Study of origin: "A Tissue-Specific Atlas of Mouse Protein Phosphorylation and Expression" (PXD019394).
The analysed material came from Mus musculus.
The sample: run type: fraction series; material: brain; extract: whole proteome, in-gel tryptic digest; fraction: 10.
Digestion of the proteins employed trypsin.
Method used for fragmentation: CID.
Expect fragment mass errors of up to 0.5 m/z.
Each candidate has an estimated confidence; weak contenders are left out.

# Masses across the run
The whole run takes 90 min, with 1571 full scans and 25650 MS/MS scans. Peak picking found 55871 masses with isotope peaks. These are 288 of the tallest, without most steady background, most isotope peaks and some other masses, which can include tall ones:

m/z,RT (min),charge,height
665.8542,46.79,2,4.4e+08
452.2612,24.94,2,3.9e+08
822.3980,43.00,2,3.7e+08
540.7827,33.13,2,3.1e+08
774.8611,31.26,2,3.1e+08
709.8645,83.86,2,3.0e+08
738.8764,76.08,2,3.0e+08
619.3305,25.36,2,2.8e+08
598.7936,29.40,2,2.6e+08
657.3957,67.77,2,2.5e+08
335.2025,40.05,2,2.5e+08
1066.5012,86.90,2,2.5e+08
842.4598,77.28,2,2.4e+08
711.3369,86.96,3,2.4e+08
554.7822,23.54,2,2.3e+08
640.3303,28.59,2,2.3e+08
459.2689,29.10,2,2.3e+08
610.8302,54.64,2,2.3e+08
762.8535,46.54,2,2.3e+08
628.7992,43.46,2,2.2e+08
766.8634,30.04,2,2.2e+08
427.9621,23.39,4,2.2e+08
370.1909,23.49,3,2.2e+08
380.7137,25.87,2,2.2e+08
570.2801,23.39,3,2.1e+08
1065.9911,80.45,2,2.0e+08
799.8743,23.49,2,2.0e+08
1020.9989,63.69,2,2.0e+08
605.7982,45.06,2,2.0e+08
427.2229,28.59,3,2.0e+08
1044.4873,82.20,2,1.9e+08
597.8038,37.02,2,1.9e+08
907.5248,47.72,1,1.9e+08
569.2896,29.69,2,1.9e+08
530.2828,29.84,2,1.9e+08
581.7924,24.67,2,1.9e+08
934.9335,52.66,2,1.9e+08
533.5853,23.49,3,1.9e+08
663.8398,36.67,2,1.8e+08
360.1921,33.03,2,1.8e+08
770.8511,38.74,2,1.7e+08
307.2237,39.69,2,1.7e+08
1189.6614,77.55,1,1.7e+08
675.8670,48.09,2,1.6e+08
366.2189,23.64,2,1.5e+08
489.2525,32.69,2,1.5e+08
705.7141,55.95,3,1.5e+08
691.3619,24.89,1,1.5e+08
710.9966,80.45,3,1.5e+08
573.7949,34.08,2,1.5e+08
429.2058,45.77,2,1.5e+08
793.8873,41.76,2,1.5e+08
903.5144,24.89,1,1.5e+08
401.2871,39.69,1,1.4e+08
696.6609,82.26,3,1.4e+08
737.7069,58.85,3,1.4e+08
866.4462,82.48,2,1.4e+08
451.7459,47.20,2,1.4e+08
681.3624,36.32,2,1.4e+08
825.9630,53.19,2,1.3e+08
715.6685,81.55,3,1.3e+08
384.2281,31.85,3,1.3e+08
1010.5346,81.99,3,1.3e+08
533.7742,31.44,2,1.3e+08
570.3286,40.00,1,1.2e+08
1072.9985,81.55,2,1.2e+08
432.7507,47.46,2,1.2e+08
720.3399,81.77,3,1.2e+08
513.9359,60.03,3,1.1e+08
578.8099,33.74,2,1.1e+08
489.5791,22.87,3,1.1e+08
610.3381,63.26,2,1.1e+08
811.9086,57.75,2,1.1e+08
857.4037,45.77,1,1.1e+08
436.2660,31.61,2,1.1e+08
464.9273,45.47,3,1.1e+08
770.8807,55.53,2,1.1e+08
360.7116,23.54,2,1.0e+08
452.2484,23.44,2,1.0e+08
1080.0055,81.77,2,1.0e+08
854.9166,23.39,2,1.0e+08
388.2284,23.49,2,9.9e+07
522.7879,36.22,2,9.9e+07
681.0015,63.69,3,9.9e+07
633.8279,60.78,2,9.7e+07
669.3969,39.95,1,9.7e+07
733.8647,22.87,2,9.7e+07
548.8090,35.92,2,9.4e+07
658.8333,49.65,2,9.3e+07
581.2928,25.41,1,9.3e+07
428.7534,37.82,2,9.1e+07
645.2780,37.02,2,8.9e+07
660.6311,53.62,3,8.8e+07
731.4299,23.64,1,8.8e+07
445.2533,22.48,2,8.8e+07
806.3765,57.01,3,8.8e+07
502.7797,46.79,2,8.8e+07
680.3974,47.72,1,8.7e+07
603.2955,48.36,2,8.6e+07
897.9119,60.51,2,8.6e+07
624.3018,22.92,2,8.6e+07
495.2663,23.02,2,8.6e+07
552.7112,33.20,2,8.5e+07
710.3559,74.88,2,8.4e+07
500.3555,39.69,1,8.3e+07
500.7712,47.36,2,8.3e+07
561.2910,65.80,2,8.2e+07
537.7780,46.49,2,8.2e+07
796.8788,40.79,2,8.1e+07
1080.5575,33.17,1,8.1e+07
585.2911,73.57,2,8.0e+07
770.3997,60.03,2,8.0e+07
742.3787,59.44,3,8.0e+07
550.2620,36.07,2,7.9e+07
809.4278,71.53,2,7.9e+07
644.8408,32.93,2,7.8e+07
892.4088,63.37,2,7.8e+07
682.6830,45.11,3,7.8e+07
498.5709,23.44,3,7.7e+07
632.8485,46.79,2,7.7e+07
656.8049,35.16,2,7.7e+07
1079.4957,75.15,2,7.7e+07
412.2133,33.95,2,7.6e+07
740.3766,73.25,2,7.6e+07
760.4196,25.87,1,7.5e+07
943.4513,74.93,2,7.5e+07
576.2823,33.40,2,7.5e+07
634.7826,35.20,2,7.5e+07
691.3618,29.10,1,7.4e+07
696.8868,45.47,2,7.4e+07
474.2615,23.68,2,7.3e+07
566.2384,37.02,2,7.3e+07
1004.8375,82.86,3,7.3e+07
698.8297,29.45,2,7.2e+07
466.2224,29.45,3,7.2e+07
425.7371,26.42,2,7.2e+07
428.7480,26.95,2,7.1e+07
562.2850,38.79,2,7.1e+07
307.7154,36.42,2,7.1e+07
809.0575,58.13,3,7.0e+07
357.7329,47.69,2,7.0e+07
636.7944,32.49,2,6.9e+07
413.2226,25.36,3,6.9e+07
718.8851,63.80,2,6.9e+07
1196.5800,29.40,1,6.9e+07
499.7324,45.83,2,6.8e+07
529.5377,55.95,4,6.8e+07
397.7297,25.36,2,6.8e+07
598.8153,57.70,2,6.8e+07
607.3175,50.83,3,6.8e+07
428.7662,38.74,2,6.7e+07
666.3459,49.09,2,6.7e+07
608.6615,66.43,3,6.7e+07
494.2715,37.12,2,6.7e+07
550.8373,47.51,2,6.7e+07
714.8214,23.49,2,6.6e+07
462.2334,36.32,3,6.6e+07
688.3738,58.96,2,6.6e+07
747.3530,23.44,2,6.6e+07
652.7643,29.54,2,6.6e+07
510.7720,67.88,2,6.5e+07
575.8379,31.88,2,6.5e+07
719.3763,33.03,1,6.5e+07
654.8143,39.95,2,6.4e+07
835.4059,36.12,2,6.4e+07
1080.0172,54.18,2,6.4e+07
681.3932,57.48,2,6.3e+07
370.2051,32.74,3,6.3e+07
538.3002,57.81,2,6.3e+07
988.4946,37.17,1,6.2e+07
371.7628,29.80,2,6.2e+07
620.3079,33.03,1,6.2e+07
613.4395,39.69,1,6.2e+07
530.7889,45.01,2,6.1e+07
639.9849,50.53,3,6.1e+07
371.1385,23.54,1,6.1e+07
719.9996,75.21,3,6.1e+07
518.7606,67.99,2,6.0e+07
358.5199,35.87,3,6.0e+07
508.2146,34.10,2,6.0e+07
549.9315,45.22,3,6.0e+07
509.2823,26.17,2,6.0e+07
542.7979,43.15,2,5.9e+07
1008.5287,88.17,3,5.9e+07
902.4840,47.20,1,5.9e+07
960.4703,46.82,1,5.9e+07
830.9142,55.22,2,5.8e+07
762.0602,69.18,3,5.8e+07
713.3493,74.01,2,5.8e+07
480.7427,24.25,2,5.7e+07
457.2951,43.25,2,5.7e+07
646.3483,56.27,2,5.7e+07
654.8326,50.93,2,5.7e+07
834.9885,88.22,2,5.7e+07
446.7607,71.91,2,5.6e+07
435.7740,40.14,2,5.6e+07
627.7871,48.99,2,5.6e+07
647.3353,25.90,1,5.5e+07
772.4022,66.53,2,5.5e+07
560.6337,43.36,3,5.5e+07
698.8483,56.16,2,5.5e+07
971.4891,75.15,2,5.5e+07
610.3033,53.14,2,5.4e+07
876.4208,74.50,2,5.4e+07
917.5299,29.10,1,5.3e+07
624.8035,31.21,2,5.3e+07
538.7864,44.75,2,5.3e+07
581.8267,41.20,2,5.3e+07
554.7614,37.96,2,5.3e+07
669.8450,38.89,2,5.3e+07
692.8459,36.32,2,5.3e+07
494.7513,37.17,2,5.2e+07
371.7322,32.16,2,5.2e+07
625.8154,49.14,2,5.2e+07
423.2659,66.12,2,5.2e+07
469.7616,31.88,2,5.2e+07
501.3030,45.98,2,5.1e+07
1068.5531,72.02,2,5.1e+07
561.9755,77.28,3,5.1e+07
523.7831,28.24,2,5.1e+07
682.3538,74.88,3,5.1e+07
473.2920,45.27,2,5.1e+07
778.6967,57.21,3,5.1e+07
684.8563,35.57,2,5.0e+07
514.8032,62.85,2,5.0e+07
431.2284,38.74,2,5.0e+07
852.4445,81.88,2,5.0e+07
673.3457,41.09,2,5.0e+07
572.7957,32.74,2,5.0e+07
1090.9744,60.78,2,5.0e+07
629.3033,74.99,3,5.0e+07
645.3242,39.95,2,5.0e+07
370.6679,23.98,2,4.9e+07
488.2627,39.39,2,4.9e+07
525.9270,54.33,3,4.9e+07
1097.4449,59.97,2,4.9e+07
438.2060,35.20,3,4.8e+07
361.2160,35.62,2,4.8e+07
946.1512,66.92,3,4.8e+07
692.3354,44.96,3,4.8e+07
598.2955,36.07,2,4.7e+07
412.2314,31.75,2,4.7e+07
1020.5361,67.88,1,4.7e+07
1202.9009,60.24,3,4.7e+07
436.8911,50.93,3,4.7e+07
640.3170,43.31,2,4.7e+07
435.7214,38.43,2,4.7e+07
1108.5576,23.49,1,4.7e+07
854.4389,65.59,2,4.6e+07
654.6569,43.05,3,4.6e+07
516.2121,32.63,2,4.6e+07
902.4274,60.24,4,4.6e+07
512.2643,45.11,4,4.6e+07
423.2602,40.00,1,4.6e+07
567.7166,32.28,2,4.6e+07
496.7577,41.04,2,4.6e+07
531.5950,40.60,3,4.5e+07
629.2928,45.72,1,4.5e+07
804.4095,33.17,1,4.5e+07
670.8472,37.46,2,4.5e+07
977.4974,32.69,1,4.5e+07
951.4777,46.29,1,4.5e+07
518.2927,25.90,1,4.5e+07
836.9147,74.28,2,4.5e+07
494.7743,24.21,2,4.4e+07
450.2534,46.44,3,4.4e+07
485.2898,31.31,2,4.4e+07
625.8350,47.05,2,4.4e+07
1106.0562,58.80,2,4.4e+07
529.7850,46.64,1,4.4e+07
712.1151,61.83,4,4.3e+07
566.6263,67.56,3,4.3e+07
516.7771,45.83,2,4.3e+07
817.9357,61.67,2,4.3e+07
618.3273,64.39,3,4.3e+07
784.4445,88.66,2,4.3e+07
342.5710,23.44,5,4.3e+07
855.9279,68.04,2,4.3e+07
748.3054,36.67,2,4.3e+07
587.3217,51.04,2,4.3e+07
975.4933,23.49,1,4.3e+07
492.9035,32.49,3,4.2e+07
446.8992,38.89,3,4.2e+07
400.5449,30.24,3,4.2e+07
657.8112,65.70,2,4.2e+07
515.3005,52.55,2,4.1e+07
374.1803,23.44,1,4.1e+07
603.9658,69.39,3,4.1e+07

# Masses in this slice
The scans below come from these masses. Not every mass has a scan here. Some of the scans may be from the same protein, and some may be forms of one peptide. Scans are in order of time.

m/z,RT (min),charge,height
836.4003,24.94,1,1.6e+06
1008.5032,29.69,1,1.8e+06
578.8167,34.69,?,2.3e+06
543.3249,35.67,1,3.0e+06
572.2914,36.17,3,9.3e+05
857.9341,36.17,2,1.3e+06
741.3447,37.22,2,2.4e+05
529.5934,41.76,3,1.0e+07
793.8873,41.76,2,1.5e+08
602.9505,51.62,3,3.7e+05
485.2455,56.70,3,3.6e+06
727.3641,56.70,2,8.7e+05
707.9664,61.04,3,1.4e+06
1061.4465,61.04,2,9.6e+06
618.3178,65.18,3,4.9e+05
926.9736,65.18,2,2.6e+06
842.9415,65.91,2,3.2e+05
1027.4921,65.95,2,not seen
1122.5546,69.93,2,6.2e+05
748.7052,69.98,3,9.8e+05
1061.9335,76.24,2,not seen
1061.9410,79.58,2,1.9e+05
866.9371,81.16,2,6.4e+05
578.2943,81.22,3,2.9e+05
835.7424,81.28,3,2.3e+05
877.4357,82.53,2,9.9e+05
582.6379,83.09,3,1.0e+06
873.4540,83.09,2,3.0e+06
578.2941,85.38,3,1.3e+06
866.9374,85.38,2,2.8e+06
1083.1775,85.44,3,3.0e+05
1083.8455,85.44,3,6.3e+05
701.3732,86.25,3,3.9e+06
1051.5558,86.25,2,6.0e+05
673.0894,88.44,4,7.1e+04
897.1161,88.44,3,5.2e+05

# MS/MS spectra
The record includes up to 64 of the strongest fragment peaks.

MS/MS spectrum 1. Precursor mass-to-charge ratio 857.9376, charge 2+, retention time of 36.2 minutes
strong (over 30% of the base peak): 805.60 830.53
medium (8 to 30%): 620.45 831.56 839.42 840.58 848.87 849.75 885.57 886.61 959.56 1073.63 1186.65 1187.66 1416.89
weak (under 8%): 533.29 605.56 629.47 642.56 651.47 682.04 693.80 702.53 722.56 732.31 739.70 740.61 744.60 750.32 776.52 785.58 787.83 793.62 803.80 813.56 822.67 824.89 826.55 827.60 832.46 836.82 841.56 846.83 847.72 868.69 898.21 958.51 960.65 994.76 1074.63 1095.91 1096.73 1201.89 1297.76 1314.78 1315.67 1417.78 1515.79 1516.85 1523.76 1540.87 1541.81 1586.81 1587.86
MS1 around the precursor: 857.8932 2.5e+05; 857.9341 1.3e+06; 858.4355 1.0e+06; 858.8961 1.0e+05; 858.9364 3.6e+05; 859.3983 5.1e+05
Matched peaks:
830.53	y7
1073.63	y9
831.56	y7 M+1
1186.65	y10
959.56	y8
848.87	p-18(2+)
1416.89	y12
885.57	b8
620.45	y5
1187.66	y10 M+1
642.56	b6
813.56	y7-17
1515.79	y13
1586.81	y14
1516.85	y13 M+1
1315.67	y11
1417.78	y12 M+1
960.65	y8 M+1
1074.63	y9 M+1
1095.91	b10
1587.86	y14 M+1
1096.73	b10 M+1
1541.81	b14 M+1
1297.76	y11-18
533.29	y4
1540.87	b14
868.69	b8-17
1523.76	b14-17
Putative IDs:
1. KAVTELNEPLSNEDR - 0.99

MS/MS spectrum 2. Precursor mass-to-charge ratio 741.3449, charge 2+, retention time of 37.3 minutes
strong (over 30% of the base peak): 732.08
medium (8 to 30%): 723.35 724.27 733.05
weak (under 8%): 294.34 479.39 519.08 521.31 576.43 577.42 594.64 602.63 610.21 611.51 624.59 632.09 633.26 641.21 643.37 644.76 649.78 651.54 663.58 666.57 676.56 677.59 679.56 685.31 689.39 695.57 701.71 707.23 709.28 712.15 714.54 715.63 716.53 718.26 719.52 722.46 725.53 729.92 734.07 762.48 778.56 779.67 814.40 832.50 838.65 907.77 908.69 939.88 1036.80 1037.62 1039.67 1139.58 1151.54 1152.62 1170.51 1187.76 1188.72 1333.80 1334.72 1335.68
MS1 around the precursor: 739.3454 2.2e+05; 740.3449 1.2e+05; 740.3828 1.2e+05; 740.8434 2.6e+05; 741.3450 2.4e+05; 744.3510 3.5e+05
Matched peaks:
732.08	p-18(2+)
576.43	y9(2+)
1036.80	y8
676.56	y11(2+)
907.77	y7
641.21	y10(2+)
778.56	y6
519.08	y8(2+)
294.34	y2
1170.51	b10-17
779.67	y6 M+1
832.50	b7
908.69	y7 M+1
1037.62	y8 M+1
Putative IDs:
1. EAEDEEEKNLFK as its M+1 isotope - 0.99

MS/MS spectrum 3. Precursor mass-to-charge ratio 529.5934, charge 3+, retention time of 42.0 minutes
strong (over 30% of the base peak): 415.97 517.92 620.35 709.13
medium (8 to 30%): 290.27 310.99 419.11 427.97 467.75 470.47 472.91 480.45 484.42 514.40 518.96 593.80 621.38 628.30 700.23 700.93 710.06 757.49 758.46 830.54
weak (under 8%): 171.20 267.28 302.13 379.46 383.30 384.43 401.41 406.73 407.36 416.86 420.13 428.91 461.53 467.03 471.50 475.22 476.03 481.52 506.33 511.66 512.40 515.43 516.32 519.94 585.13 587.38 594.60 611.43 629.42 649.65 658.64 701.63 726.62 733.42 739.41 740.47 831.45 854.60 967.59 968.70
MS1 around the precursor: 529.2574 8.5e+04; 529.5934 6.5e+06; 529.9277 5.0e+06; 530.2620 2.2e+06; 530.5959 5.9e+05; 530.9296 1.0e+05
Compared with scan 1, this peptide measures about 128.10 Da lighter. Shared peaks include that scan's y5 and y7. Shifted by that mass: that scan's b6 to 514.40 (b5 here), b8 to 757.49 (b7 here), b10 to 967.59 (b9 here).
Matched peaks:
415.97	y7(2+)
709.13	y12(2+)
620.35	y5
480.45	y8(2+)
757.49	b7
484.42	b9(2+)
621.38	y5 M+1
427.97	b8(2+)
593.80	y10(2+)
830.54	y7
310.99	y5(2+)
628.30	b6
514.40	b5
290.27	y2
739.41	b7-18
967.59	b9
831.45	y7 M+1
658.64	y11(2+)
611.43	b6-17
854.60	b8
379.46	b7(2+)
629.42	b6 M+1
733.42	y6
968.70	b9 M+1
516.32	y4-17
383.30	b4-18
171.20	b2
515.43	b5 M+1
Putative IDs:
1. AVTELNEPLSNEDR - 0.99

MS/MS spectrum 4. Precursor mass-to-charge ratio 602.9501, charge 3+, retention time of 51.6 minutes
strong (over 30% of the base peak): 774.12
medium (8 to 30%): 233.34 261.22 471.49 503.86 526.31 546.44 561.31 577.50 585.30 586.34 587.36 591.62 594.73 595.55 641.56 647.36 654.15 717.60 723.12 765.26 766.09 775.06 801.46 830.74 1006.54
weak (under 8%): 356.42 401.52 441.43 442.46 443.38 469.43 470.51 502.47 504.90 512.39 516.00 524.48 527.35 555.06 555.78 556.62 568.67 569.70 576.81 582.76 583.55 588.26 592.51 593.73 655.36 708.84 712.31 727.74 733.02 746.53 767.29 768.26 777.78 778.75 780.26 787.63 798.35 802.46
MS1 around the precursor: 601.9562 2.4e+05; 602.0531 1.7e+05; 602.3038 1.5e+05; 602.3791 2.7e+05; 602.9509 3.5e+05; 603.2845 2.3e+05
Matched peaks:
774.12	y12(2+)
503.86	b8(2+)
261.22	b2
801.46	y6
717.60	y11(2+)
526.31	y4
577.50	b9(2+)
1006.54	b8
830.74	y13(2+) or b13(2+)
723.12	b11(2+)
641.56	b10(2+)
502.47	b4
802.46	y6 M+1
Putative IDs:
1. FLIKN[Deamidated]C[Carbamidomethyl]NDFQYESK - 0.80
2. FLIKNC[Carbamidomethyl]N[Deamidated]DFQYESK - 0.15
The fragments leave the site open.

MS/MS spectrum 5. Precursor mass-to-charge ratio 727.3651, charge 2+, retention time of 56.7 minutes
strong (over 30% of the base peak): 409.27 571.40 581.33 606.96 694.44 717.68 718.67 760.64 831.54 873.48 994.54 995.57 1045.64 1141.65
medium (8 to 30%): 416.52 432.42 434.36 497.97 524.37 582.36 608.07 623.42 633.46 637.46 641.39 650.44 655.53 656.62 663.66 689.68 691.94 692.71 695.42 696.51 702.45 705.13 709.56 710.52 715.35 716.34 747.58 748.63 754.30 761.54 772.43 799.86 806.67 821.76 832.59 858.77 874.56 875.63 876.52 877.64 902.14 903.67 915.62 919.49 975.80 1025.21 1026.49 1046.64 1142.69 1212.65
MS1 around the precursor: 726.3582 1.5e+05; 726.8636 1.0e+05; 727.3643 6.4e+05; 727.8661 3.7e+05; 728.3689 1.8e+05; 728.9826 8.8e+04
Matched peaks:
831.54	y7
694.44	y6
994.54	y8
581.33	y5
606.96	y10(2+)
995.57	y8 M+1
873.48	b8
409.27	y3
1045.64	b10
571.40	y9(2+)
1141.65	y9
832.59	y7 M+1
691.94	y12(2+)
874.56	b8 M+1
663.66	y11(2+)
524.37	y4
1142.69	y9 M+1
695.42	y6 M+1
1046.64	b10 M+1
623.42	b6
582.36	y5 M+1
416.52	y7(2+)
1212.65	y10
497.97	y8(2+)
432.42	a5
Putative IDs:
1. AGIAFYHLGDYAR - 0.99

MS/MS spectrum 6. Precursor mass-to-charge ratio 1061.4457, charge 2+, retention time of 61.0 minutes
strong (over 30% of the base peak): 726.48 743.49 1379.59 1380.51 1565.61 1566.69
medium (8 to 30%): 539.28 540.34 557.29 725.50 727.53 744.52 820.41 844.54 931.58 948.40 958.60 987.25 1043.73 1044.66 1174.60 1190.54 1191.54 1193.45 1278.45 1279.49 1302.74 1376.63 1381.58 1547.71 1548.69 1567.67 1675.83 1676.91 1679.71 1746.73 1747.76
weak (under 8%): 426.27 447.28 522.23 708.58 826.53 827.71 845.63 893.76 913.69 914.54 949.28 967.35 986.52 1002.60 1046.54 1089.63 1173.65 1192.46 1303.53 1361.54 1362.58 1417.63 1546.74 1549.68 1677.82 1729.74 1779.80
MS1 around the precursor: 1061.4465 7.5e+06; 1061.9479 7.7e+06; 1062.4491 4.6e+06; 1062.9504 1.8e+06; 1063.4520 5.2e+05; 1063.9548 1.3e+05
Matched peaks:
1379.59	y13
1380.51	y13 M+1
1565.61	y14
743.49	b6
1566.69	y14 M+1
726.48	b6-17
1278.45	y12
539.28	b5-18
1279.49	y12 M+1
1675.83	b14
1191.54	y11
557.29	b5
1547.71	y14-18
844.54	b7
725.50	b6-18
948.40	y9
1676.91	b14 M+1
727.53	b6-17 M+1
1747.76	b15 M+1
744.52	b6 M+1
1174.60	b10
1746.73	b15
1548.69	y14-18 M+1
820.41	y8
1302.74	b11
931.58	b8
447.28	y5
1362.58	y13-17
1417.63	b12
826.53	b7-18
1546.74	b13
1361.54	y13-18
1173.65	y11-18
1192.46	y11 M+1
1046.54	b9
914.54	b8-17
1779.80	y16
426.27	b4-18
949.28	y9 M+1
1729.74	b15-17
913.69	b8-18
845.63	b7 M+1
Putative IDs:
1. DNLTLWTSDQQDEEAGEGN - 0.99

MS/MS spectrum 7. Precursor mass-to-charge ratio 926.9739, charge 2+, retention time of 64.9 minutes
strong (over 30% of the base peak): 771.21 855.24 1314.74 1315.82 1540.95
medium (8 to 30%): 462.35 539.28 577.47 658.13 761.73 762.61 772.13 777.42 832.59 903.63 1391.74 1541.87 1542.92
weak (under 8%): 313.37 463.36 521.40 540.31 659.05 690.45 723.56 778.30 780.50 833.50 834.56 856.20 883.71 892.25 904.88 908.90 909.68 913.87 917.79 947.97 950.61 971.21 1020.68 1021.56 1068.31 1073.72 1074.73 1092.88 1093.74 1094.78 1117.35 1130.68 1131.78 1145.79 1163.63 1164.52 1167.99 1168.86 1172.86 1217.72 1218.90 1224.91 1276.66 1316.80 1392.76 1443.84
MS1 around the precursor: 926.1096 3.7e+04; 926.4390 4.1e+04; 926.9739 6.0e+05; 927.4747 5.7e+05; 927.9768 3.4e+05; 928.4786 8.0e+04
Matched peaks:
771.21	y16(2+)
1314.74	y14
855.24	y18(2+)
1540.95	y16
1315.82	y14 M+1
658.13	y14(2+)
1541.87	y16 M+1
761.73	y7
903.63	y9
539.28	b6
462.35	y4
577.47	y5
832.59	y8
1391.74	b16
762.61	y7 M+1
1130.68	y12
521.40	b6-18
1276.66	b15
690.45	y6
1074.73	b13-18
1163.63	b14
1392.76	b16 M+1
950.61	b11
1217.72	y13
1073.72	y11
883.71	y19(2+)
463.36	y4 M+1
1218.90	y13 M+1
1443.84	y15
1164.52	b14 M+1
723.56	b8
313.37	b4
540.31	b6 M+1
780.50	b9
1131.78	y12 M+1
Putative IDs:
1. SGPAPEPSGGLAAALDSSLR - 0.99

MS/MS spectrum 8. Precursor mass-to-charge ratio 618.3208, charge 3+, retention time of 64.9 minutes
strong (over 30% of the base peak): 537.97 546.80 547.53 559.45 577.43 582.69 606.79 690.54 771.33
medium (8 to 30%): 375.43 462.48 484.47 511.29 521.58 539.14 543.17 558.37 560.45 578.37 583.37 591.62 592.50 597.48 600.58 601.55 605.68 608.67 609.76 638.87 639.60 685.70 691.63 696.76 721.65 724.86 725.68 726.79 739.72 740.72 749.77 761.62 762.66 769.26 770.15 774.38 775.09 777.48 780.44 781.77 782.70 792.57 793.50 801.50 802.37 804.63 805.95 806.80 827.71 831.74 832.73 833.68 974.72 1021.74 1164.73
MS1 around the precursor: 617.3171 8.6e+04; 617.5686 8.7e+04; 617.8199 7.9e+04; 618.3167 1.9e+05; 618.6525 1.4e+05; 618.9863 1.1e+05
Same neutral mass as scan 7, at another charge and at about the same time. The peaks in common include scan 7's b9, y4, y5, y6, y7, y8 and y16(2+).
Matched peaks:
582.69	b14(2+)
559.45	y5-18
577.43	y5
546.80	b13(2+)
690.54	y6
771.33	y16(2+)
609.76	y13(2+)
761.62	y7
806.80	y17(2+)
691.63	y6 M+1
578.37	y5 M+1
638.87	b15(2+)
462.48	y4
511.29	b12(2+) or a6
762.66	y7 M+1
832.73	y8
696.76	b16(2+)
780.44	b9
1021.74	b12
560.45	y5-18 M+1
375.43	y3
Putative IDs:
1. SGPAPEPSGGLAAALDSSLR - 0.99

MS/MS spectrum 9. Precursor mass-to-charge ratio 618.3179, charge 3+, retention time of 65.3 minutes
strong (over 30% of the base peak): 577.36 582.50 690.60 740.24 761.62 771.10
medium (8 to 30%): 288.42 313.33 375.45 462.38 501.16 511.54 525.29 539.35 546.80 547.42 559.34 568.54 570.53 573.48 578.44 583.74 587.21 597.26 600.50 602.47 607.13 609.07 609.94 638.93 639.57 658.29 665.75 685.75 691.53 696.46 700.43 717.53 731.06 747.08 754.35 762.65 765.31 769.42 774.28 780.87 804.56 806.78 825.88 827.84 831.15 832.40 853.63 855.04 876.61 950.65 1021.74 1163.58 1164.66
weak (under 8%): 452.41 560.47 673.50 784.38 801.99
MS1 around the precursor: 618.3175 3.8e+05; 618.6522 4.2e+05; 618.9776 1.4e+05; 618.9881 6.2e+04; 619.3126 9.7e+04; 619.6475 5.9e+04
Same neutral mass as scan 7, in a different charge state and at about the same time. Shared peaks include that scan's y4, y5, y6, y7, y8, y14(2+), y16(2+) and y18(2+).
Matched peaks:
582.50	b14(2+)
577.36	y5
740.24	b17(2+)
690.60	y6
761.62	y7
771.10	y16(2+)
638.93	b15(2+)
462.38	y4
546.80	b13(2+)
1163.58	b14
511.54	b12(2+)
539.35	b6
696.46	b16(2+)
806.78	y17(2+)
762.65	y7 M+1
375.45	y3
832.40	y8
313.33	b4
658.29	y14(2+)
578.44	y5 M+1
573.48	b14-18(2+)
831.15	b19-18(2+)
731.06	b17-18(2+)
1164.66	b14 M+1
855.04	y18(2+)
950.65	b11
559.34	y5-18
1021.74	b12
691.53	y6 M+1
288.42	y2
452.41	y9(2+)
673.50	y6-17
Putative IDs:
1. SGPAPEPSGGLAAALDSSLR - 0.99

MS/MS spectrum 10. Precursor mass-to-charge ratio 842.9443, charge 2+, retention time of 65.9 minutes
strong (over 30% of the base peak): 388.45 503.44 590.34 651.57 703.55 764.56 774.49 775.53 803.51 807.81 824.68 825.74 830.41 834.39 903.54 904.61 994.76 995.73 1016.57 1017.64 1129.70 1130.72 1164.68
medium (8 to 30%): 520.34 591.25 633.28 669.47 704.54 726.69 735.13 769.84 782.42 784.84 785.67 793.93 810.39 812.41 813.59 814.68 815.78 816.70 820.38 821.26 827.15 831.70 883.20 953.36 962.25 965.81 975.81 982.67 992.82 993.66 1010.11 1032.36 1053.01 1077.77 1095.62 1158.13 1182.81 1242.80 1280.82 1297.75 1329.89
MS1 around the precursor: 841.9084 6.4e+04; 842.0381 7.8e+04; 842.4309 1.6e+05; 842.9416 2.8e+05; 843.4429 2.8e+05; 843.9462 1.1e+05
Matched peaks:
1016.57	y10
903.54	y9
1129.70	y11
774.49	y8
904.61	y9 M+1
703.55	y7
834.39	p-18(2+)
590.34	y6
503.44	y5
388.45	y4
1017.64	y10 M+1
1130.72	y11 M+1
775.53	y8 M+1
1164.68	b13-18
782.42	b9
1095.62	b12
982.67	b11
1297.75	b14
669.47	b8
1182.81	b13
1242.80	y12
1329.89	y13
591.25	y6 M+1
704.54	y7 M+1
Putative IDs:
1. GPGGSSLLIEALSN[Deamidated]SGPK - 0.98

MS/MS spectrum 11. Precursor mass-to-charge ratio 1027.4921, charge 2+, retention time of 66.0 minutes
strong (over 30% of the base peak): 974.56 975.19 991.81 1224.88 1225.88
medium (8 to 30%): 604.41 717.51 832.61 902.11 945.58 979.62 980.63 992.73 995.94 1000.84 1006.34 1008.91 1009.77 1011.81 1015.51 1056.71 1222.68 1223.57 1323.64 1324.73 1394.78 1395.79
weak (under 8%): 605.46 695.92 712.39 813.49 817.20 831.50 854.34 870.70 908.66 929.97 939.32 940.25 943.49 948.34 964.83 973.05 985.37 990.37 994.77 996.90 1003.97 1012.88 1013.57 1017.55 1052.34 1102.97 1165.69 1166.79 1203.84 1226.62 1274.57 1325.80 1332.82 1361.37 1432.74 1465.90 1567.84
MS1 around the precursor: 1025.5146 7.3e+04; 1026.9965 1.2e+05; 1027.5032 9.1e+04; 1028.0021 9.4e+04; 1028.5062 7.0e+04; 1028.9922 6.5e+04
Matched peaks:
979.62	y8
1222.68	y11
1323.64	y12
604.41	y5
1394.78	y13
832.61	y7
1223.57	y11 M+1
980.63	y8 M+1
1324.73	y12 M+1
1395.79	y13 M+1
1056.71	b13-18
717.51	y6
1465.90	y14
1165.69	y10
813.49	b10-18
712.39	b9-18
605.46	y5 M+1
831.50	b10
1166.79	y10 M+1
Putative IDs:
1. GTGGVDTAATGSVFDISNLDR as its M+1 isotope - 0.85

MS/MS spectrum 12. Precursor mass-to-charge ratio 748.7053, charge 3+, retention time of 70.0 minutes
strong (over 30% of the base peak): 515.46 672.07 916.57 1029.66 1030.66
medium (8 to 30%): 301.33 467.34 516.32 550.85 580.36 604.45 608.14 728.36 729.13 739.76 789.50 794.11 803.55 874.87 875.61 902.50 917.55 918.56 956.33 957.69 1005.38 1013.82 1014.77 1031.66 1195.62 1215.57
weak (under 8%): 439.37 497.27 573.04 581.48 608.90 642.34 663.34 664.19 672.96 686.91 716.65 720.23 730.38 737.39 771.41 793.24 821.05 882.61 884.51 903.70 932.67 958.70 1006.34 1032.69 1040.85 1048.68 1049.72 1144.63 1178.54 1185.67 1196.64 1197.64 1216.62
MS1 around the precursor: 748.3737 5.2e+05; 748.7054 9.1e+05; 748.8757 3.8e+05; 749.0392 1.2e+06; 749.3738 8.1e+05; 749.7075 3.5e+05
Matched peaks:
1029.66	y9 or y17(2+)
515.46	y9(2+)
672.07	y12(2+)
728.36	y13(2+)
608.14	y11(2+)
1215.57	b10
956.33	y16(2+)
550.85	y10(2+)
874.87	y15(2+)
957.69	b16(2+)
902.50	b7
789.50	b6
604.45	y5
803.55	y7
903.70	b7 M+1
1216.62	b10 M+1
793.24	y14(2+)
771.41	b6-18
573.04	b9(2+)
1144.63	b9
884.51	b7-18
642.34	b5-18
497.27	b4
932.67	y8
821.05	b14(2+)
Putative IDs:
1. SVFYYEIQNAPEQAC[Carbamidomethyl]LLAK - 0.99

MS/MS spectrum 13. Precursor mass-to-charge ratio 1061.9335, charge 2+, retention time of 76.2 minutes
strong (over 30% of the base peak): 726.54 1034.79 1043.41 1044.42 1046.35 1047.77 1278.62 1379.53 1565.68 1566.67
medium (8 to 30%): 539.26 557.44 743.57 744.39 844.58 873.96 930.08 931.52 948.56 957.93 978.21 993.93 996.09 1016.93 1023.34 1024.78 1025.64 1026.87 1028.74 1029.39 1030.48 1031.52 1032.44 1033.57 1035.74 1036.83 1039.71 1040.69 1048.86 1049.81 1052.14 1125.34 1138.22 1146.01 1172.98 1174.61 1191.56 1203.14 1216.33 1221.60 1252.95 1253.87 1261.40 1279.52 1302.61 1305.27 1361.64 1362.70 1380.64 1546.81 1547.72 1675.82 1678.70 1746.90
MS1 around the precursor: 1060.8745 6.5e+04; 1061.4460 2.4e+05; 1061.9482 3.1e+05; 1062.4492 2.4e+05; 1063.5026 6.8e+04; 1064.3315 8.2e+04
Matched peaks:
1379.53	y13
1565.68	y14
1278.62	y12
1046.35	b9
726.54	b6-17
1566.67	y14 M+1
743.57	b6
1380.64	y13 M+1
1746.90	b15
931.52	b8
1191.56	y11
539.26	b5-18
1546.81	b13
844.58	b7
1675.82	b14
1279.52	y12 M+1
1678.70	y15
557.44	b5
1361.64	y13-18
1174.61	b10
744.39	b6 M+1
948.56	y9
1302.61	b11
1547.72	b13 M+1
Putative IDs:
1. DNLTLWTSDQQDEEAGEGN as its M+1 isotope - 0.80

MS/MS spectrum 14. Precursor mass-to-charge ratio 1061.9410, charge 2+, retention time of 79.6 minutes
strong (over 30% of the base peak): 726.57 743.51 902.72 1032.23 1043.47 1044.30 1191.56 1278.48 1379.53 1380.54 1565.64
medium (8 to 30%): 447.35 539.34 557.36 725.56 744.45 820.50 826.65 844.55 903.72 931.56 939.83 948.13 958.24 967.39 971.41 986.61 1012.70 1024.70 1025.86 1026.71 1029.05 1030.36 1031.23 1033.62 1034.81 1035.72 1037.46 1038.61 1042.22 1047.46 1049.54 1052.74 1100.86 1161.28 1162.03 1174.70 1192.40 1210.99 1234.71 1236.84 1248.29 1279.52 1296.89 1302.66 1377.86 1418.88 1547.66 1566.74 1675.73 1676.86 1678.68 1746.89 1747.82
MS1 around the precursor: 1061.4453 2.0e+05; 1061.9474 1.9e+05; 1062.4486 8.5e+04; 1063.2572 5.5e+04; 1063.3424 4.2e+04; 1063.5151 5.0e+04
Matched peaks:
1379.53	y13
1565.64	y14
1380.54	y13 M+1
726.57	b6-17
1278.48	y12
743.51	b6
1191.56	y11
539.34	b5-18
1547.66	y14-18
1566.74	y14 M+1
1746.89	b15
1676.86	b14 M+1
1747.82	b15 M+1
1675.73	b14
1279.52	y12 M+1
1302.66	b11
1192.40	y11 M+1
931.56	b8
447.35	y5
820.50	y8
1174.70	b10
844.55	b7
744.45	b6 M+1
826.65	b7-18
557.36	b5
1678.68	y15
725.56	b6-18
1052.74	p-18(2+)
Putative IDs:
1. DNLTLWTSDQQDEEAGEGN as its M+1 isotope - 0.80

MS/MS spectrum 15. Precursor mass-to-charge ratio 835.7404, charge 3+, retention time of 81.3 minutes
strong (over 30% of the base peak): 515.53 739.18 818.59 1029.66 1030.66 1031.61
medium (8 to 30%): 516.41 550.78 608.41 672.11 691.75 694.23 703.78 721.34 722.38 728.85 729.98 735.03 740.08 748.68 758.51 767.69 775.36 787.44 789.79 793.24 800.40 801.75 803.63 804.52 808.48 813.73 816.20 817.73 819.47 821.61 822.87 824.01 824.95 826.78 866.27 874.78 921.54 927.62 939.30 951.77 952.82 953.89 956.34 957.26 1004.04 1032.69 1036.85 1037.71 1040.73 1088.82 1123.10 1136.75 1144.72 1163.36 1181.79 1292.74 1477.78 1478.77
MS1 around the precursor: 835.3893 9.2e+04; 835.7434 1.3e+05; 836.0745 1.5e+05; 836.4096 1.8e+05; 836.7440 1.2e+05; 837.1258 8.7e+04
Relative to scan 12, the neutral mass is about 261.11 Da heavier. Shared peaks include that scan's y7, y9(2+), y10(2+), y12(2+), y13(2+), y14(2+), y15(2+) and y16(2+). Moved by the same mass, divided by the ion's charge: that scan's b4 to 758.51 (b6 here), b7 to 1163.36 (b9 here), b14(2+) to 951.77 (b16(2+) here).
Matched peaks:
1029.66	y9 or y17(2+)
739.18	b12(2+)
515.53	y9(2+)
874.78	y15(2+)
793.24	y14(2+)
672.11	y12(2+)
1144.72	b19(2+)
956.34	y16(2+)
728.85	y13(2+)
758.51	b6
951.77	b16(2+)
1163.36	b9
803.63	y7
550.78	y10(2+)
787.44	b13(2+)
921.54	b7
Putative IDs:
1. NFSVFYYEIQNAPEQAC[Carbamidomethyl]LLAK - 0.90

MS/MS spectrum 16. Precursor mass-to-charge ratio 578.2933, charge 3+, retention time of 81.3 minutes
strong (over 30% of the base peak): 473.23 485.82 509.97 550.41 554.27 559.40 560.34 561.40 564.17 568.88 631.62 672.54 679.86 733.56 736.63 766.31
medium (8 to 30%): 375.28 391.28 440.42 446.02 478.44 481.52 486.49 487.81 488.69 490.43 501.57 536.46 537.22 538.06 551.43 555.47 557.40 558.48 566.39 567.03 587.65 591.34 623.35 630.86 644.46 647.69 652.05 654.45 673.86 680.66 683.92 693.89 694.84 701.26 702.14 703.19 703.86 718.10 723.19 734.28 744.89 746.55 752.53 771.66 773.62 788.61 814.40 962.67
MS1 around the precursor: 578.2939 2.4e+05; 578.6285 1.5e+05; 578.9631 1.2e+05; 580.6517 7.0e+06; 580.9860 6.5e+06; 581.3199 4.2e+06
Matched peaks:
559.40	y5
672.54	y6
736.63	b13(2+)
679.86	b12(2+)
473.23	b4
501.57	y9(2+)
771.66	y7
375.28	y3
630.86	y11(2+)
623.35	b11(2+)
Putative IDs:
1. ELETVC[Carbamidomethyl]N[Deamidated]DVLALLDK - 0.95

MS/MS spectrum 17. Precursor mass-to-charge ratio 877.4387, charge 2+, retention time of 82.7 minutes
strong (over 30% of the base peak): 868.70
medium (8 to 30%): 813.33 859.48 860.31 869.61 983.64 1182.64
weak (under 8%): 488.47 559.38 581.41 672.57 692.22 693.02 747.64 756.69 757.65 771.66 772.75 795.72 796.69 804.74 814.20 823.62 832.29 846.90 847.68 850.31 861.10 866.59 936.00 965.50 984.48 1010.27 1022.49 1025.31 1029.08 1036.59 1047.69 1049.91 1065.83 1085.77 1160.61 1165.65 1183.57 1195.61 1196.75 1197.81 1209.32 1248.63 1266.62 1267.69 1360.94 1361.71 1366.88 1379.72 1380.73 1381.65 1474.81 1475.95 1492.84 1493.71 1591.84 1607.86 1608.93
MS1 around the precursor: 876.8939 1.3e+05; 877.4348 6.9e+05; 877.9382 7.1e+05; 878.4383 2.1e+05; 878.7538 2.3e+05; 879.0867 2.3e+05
Matched peaks: -
Putative IDs: no confident match

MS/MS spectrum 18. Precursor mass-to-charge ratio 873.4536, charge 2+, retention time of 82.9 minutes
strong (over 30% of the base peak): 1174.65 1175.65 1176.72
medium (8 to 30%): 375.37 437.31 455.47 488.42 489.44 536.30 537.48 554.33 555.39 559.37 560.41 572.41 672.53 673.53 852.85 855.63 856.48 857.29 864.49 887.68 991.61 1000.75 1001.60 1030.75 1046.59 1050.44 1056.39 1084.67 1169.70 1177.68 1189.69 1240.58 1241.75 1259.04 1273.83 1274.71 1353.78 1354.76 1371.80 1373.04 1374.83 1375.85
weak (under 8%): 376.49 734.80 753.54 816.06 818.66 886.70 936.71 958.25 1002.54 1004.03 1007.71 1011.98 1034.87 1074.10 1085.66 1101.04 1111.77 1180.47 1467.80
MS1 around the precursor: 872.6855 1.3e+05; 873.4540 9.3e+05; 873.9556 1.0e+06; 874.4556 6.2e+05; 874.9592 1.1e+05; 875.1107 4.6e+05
Compared with scan 16, the neutral mass is about 13.03 Da heavier. Shared peaks include scan 16's y3, y5 and y6.
Matched peaks:
1174.65	y10
1175.65	y10 M+1
554.33	b5-18
1000.75	y9
559.37	y5
672.53	y6
488.42	y4
1374.83	y12
1001.60	y9 M+1
1353.78	b12-18
1371.80	b12
560.41	y5 M+1
375.37	y3
555.39	b5-18 M+1
1169.70	b10-18
572.41	b5
1273.83	y11
864.49	p-18(2+)
1046.59	a9
673.53	y6 M+1
1467.80	b13-17
753.54	y7-18
886.70	y8
Putative IDs:
1. ELETVC[Propionamide]NDVLALLDK - 0.75

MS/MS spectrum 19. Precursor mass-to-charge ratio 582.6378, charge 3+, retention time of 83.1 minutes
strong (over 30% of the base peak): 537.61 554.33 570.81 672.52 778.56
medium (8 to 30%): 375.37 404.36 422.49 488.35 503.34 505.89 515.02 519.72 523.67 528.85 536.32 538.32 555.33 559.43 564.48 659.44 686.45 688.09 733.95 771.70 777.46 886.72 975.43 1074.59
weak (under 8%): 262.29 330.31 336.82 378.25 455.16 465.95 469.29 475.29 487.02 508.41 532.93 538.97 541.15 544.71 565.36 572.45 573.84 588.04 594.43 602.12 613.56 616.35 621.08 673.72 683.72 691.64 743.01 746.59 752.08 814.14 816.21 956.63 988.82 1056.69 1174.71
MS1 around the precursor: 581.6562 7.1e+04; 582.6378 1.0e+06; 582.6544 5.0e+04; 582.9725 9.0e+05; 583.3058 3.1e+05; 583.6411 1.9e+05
Against scan 16, this peptide measures about 13.03 Da heavier. The peaks in common include that scan's y3, y5, y6 and y7. Shifted by that mass, divided by the ion's charge: scan 16's b12(2+) to 686.45, b13(2+) to 743.01.
Matched peaks:
672.52	y6
537.61	b9(2+)
554.33	b5-18
559.43	y5
688.09	y12(2+)
771.70	y7
686.45	b12(2+)
488.35	y4
975.43	b8
733.95	b13-18(2+)
528.85	b9-18(2+)
555.33	b5-18 M+1
886.72	y8
1074.59	b9
375.37	y3
588.04	y10(2+)
743.01	b13(2+)
673.72	y6 M+1
572.45	b5
336.82	y6(2+)
262.29	y2
594.43	b10(2+)
1174.71	y10
Putative IDs:
1. ELETVC[Propionamide]NDVLALLDK - 0.70

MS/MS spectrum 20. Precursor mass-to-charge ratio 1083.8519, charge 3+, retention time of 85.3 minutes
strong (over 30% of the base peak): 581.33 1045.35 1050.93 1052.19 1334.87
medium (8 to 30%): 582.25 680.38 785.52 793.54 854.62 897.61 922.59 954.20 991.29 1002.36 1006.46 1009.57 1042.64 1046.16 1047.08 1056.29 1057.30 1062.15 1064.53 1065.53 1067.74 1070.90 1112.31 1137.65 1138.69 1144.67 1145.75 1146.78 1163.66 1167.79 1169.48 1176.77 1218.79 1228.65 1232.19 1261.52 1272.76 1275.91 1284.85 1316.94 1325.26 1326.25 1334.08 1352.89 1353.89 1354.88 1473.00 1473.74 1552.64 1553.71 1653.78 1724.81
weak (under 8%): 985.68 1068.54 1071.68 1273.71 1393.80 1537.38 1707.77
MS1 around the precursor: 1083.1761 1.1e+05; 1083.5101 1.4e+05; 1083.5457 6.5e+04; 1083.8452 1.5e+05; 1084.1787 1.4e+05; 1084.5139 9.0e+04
Matched peaks:
581.33	y4
680.38	y5
1009.57	y8
1284.85	b22(2+)
1334.08	b23(2+)
1552.64	b13
1137.65	y9
1325.26	b23-18(2+)
1473.00	b25(2+)
922.59	y7
1232.19	y20(2+)
1167.79	y19(2+)
793.54	y6
1056.29	b18(2+)
1163.66	b20(2+)
1138.69	y9 M+1
1724.81	b15
582.25	y4 M+1
785.52	b7
1653.78	b14
1553.71	b13 M+1
1272.76	y21-18(2+)
1537.38	b26(2+)
1707.77	b15-17
Putative IDs:
1. LVENTEVEC[Carbamidomethyl]YDSLTAC[Carbamidomethyl]LLQSELVNYER as its M+2 isotope - 0.98

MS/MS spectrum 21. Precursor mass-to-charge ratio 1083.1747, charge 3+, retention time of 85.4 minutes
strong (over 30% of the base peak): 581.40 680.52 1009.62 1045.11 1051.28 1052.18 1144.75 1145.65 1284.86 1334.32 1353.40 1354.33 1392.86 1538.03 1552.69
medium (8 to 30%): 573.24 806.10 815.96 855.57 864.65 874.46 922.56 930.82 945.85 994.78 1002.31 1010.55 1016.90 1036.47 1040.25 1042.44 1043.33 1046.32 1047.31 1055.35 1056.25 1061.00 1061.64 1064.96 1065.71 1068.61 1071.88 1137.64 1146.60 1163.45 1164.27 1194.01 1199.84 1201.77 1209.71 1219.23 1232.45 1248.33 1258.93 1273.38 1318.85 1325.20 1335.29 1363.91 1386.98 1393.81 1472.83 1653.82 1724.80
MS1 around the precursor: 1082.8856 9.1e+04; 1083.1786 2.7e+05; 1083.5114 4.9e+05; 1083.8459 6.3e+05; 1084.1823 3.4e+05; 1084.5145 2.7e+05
Matched peaks:
1334.32	b23(2+)
581.40	y4
1284.86	b22(2+)
1009.62	y8
680.52	y5
1552.69	b13
1219.23	b21-18(2+)
1325.20	b23-18(2+)
1724.80	b15
1232.45	y20(2+)
1653.82	b14
922.56	y7
1047.31	b18-18(2+)
1010.55	y8 M+1
1137.64	y9
1472.83	b25(2+)
1363.91	y11
Putative IDs:
1. LVENTEVEC[Carbamidomethyl]YDSLTAC[Carbamidomethyl]LLQSELVNYER - 0.90

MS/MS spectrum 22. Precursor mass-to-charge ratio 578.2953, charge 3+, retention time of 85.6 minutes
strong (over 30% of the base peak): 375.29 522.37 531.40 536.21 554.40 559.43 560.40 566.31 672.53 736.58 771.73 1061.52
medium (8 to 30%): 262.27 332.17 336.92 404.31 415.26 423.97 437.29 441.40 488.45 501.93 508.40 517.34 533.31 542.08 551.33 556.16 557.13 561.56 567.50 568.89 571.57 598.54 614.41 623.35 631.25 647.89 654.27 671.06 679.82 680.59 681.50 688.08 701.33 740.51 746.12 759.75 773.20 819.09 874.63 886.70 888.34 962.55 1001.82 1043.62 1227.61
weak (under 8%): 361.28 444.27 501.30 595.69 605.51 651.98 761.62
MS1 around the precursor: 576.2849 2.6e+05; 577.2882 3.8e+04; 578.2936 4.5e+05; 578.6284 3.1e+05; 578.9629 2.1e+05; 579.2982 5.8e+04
The same precursor as scan 16, but 4 min later. Recurring here: scan 16's b12(2+), b13(2+), y3, y5, y6, y7, y9(2+) and y11(2+).
Matched peaks:
672.53	y6
559.43	y5
554.40	b5-18
531.40	b9(2+)
736.58	b13(2+)
375.29	y3
522.37	b9-18(2+)
771.73	y7
1061.52	b9
488.45	y4
614.41	b11-18(2+)
336.92	y6(2+)
681.50	y12(2+)
679.82	b12(2+)
671.06	b12-18(2+)
746.12	y13(2+)
623.35	b11(2+)
962.55	b8
631.25	y11(2+)
262.27	y2
886.70	y8
415.26	b7-18(2+)
1227.61	b11-18
501.30	y9(2+)
Putative IDs:
1. ELETVC[Carbamidomethyl]N[Deamidated]DVLALLDK - 0.95

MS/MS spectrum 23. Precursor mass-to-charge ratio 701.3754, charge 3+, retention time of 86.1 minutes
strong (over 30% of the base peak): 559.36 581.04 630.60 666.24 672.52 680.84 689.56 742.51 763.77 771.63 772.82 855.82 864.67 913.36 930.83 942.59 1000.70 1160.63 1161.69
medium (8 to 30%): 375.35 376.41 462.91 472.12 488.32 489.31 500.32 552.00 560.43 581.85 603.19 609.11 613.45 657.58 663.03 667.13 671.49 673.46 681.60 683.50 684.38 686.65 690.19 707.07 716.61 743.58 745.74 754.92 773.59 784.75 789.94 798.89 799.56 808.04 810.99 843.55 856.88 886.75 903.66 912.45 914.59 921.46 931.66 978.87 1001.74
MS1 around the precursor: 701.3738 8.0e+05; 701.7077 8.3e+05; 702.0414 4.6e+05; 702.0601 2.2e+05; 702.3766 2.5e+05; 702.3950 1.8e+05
Against scan 22, the neutral mass is about 369.24 Da heavier. Shared peaks include scan 22's y3, y4, y5, y6, y7, y8 and y13(2+). Moved by the same mass, divided by the ion's charge: scan 22's b11(2+) to 808.04 (b14(2+) here), b12(2+) to 864.67 (b15(2+) here).
Matched peaks:
672.52	y6
581.04	y10(2+)
559.36	y5
666.24	b11(2+)
1000.70	y9
1160.63	y10
680.84	y12(2+)
942.59	b8
930.83	y16(2+)
771.63	y7
630.60	y11(2+)
742.51	b6
1161.69	y10 M+1
864.67	b15(2+)
1001.74	y9 M+1
488.32	y4
472.12	b8(2+)
613.45	b5
552.00	b9(2+)
657.58	b11-18(2+)
375.35	y3
673.46	y6 M+1
978.87	b17(2+)
843.55	b7
560.43	y5 M+1
808.04	b14(2+)
500.32	b4
886.75	y8
743.58	b6 M+1
745.74	y13(2+)
707.07	b12-18(2+)
489.31	y4 M+1
609.11	b10(2+)
Putative IDs:
1. IEKELETVC[Carbamidomethyl]NDVLALLDK - 0.99

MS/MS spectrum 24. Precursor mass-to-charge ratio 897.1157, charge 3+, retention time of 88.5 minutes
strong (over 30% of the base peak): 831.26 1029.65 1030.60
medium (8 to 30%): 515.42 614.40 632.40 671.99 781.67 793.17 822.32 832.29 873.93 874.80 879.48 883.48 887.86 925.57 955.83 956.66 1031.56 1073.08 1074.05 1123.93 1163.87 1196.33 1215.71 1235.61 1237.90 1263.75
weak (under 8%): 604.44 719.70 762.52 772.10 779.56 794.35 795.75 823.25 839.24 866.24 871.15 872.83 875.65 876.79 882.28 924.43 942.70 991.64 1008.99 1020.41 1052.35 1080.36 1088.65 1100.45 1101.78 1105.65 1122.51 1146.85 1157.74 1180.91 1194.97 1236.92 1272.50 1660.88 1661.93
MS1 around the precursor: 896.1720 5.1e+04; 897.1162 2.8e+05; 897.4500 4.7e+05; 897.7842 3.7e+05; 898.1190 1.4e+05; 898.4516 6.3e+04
Compared with scan 15, this peptide measures about 184.13 Da heavier. Shared peaks include that scan's y12(2+), y14(2+) and y15(2+). Shifted by that mass, divided by the ion's charge: scan 15's b7 to 1105.65 (b9 here), b12(2+) to 831.26 (b14(2+) here), b13(2+) to 879.48 (b15(2+) here).
Matched peaks:
1029.65	y9 or y17(2+)
831.26	b14(2+)
515.42	y9(2+) or b5-18
874.80	y15(2+)
955.83	y16(2+)
671.99	y12(2+)
879.48	b15(2+)
1123.93	b19(2+)
632.40	b6
793.17	y14(2+)
614.40	b6-18
925.57	b8-17
1196.33	y20(2+)
1122.51	y19(2+)
762.52	b7-17
1088.65	b9-17
1661.93	b14 M+1
779.56	b7
1660.88	b14
1100.45	y10
604.44	y5
1105.65	b9
924.43	b8-18
Putative IDs:
1. ALNFSVFYYEIQNAPEQAC[Carbamidomethyl]LLAK - 0.90

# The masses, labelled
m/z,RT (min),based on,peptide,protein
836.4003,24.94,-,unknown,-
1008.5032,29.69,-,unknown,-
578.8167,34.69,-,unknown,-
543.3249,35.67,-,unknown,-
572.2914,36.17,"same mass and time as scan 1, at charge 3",KAVTELNEPLSNEDR,Ywhah
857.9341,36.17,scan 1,KAVTELNEPLSNEDR,Ywhah
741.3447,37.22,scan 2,EAEDEEEKNLFK as its M+1 isotope,Taco1
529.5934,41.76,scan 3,AVTELNEPLSNEDR,Ywhah
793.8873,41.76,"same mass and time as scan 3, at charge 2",AVTELNEPLSNEDR,Ywhah
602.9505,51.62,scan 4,FLIKN[Deamidated]C[Carbamidomethyl]NDFQYESK (site uncertain),Ywhah
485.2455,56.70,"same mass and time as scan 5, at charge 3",AGIAFYHLGDYAR,Ttc9b
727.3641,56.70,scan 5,AGIAFYHLGDYAR,Ttc9b
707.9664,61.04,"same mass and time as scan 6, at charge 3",DNLTLWTSDQQDEEAGEGN,Ywhah
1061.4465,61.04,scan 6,DNLTLWTSDQQDEEAGEGN,Ywhah
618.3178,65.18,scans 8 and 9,SGPAPEPSGGLAAALDSSLR,Ttc9b
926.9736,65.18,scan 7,SGPAPEPSGGLAAALDSSLR,Ttc9b
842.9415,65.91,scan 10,GPGGSSLLIEALSN[Deamidated]SGPK,Taco1
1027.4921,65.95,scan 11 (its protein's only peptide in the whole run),GTGGVDTAATGSVFDISNLDR as its M+1 isotope,Ckmt1 (rests on one peptide)
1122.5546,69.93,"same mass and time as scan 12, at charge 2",SVFYYEIQNAPEQAC[Carbamidomethyl]LLAK,Ywhah
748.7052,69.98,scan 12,SVFYYEIQNAPEQAC[Carbamidomethyl]LLAK,Ywhah
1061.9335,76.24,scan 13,DNLTLWTSDQQDEEAGEGN as its M+1 isotope (uncertain),"Ywhah, if the peptide is right"
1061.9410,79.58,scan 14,DNLTLWTSDQQDEEAGEGN as its M+1 isotope (uncertain),"Ywhah, if the peptide is right"
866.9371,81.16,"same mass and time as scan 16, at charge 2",ELETVC[Carbamidomethyl]N[Deamidated]DVLALLDK,Ywhah
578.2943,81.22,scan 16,ELETVC[Carbamidomethyl]N[Deamidated]DVLALLDK,Ywhah
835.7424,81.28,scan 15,NFSVFYYEIQNAPEQAC[Carbamidomethyl]LLAK,Ywhah
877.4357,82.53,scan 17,unknown,-
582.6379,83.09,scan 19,ELETVC[Propionamide]NDVLALLDK (uncertain),"Ywhah, if the peptide is right"
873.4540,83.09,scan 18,ELETVC[Propionamide]NDVLALLDK (uncertain),"Ywhah, if the peptide is right"
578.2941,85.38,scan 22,ELETVC[Carbamidomethyl]N[Deamidated]DVLALLDK,Ywhah
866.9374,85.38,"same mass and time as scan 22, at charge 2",ELETVC[Carbamidomethyl]N[Deamidated]DVLALLDK,Ywhah
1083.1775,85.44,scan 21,LVENTEVEC[Carbamidomethyl]YDSLTAC[Carbamidomethyl]LLQSELVNYER,Ttc9b
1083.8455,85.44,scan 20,LVENTEVEC[Carbamidomethyl]YDSLTAC[Carbamidomethyl]LLQSELVNYER as its M+2 isotope,Ttc9b
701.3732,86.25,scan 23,IEKELETVC[Carbamidomethyl]NDVLALLDK,Ywhah
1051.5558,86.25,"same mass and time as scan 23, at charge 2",IEKELETVC[Carbamidomethyl]NDVLALLDK,Ywhah
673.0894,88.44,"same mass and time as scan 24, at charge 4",ALNFSVFYYEIQNAPEQAC[Carbamidomethyl]LLAK,Ywhah
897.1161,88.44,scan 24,ALNFSVFYYEIQNAPEQAC[Carbamidomethyl]LLAK,Ywhah

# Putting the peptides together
- Scans 1, 3, 4, 6, 12, 15, 16, 22, 23 and 24: 9 peptides of 14-3-3 protein eta (Ywhah, P68510). These scans cover residues 28-42, 89-120, 176-198 and 228-246 of its 246 residues. Scans 13, 14, 18 and 19 may belong here too.
- Scans 2 and 10: 2 peptides of Translational activator of cytochrome c oxidase 1 (Taco1, Q8K0Z7). These scans cover residues 139-156 and 217-228 of its 294 residues.
- Scans 5, 7, 8, 9, 20 and 21: 3 peptides of Tetratricopeptide repeat protein 9B (Ttc9b, Q9D6E4). These scans cover residues 42-61, 127-153 and 175-187 of its 239 residues.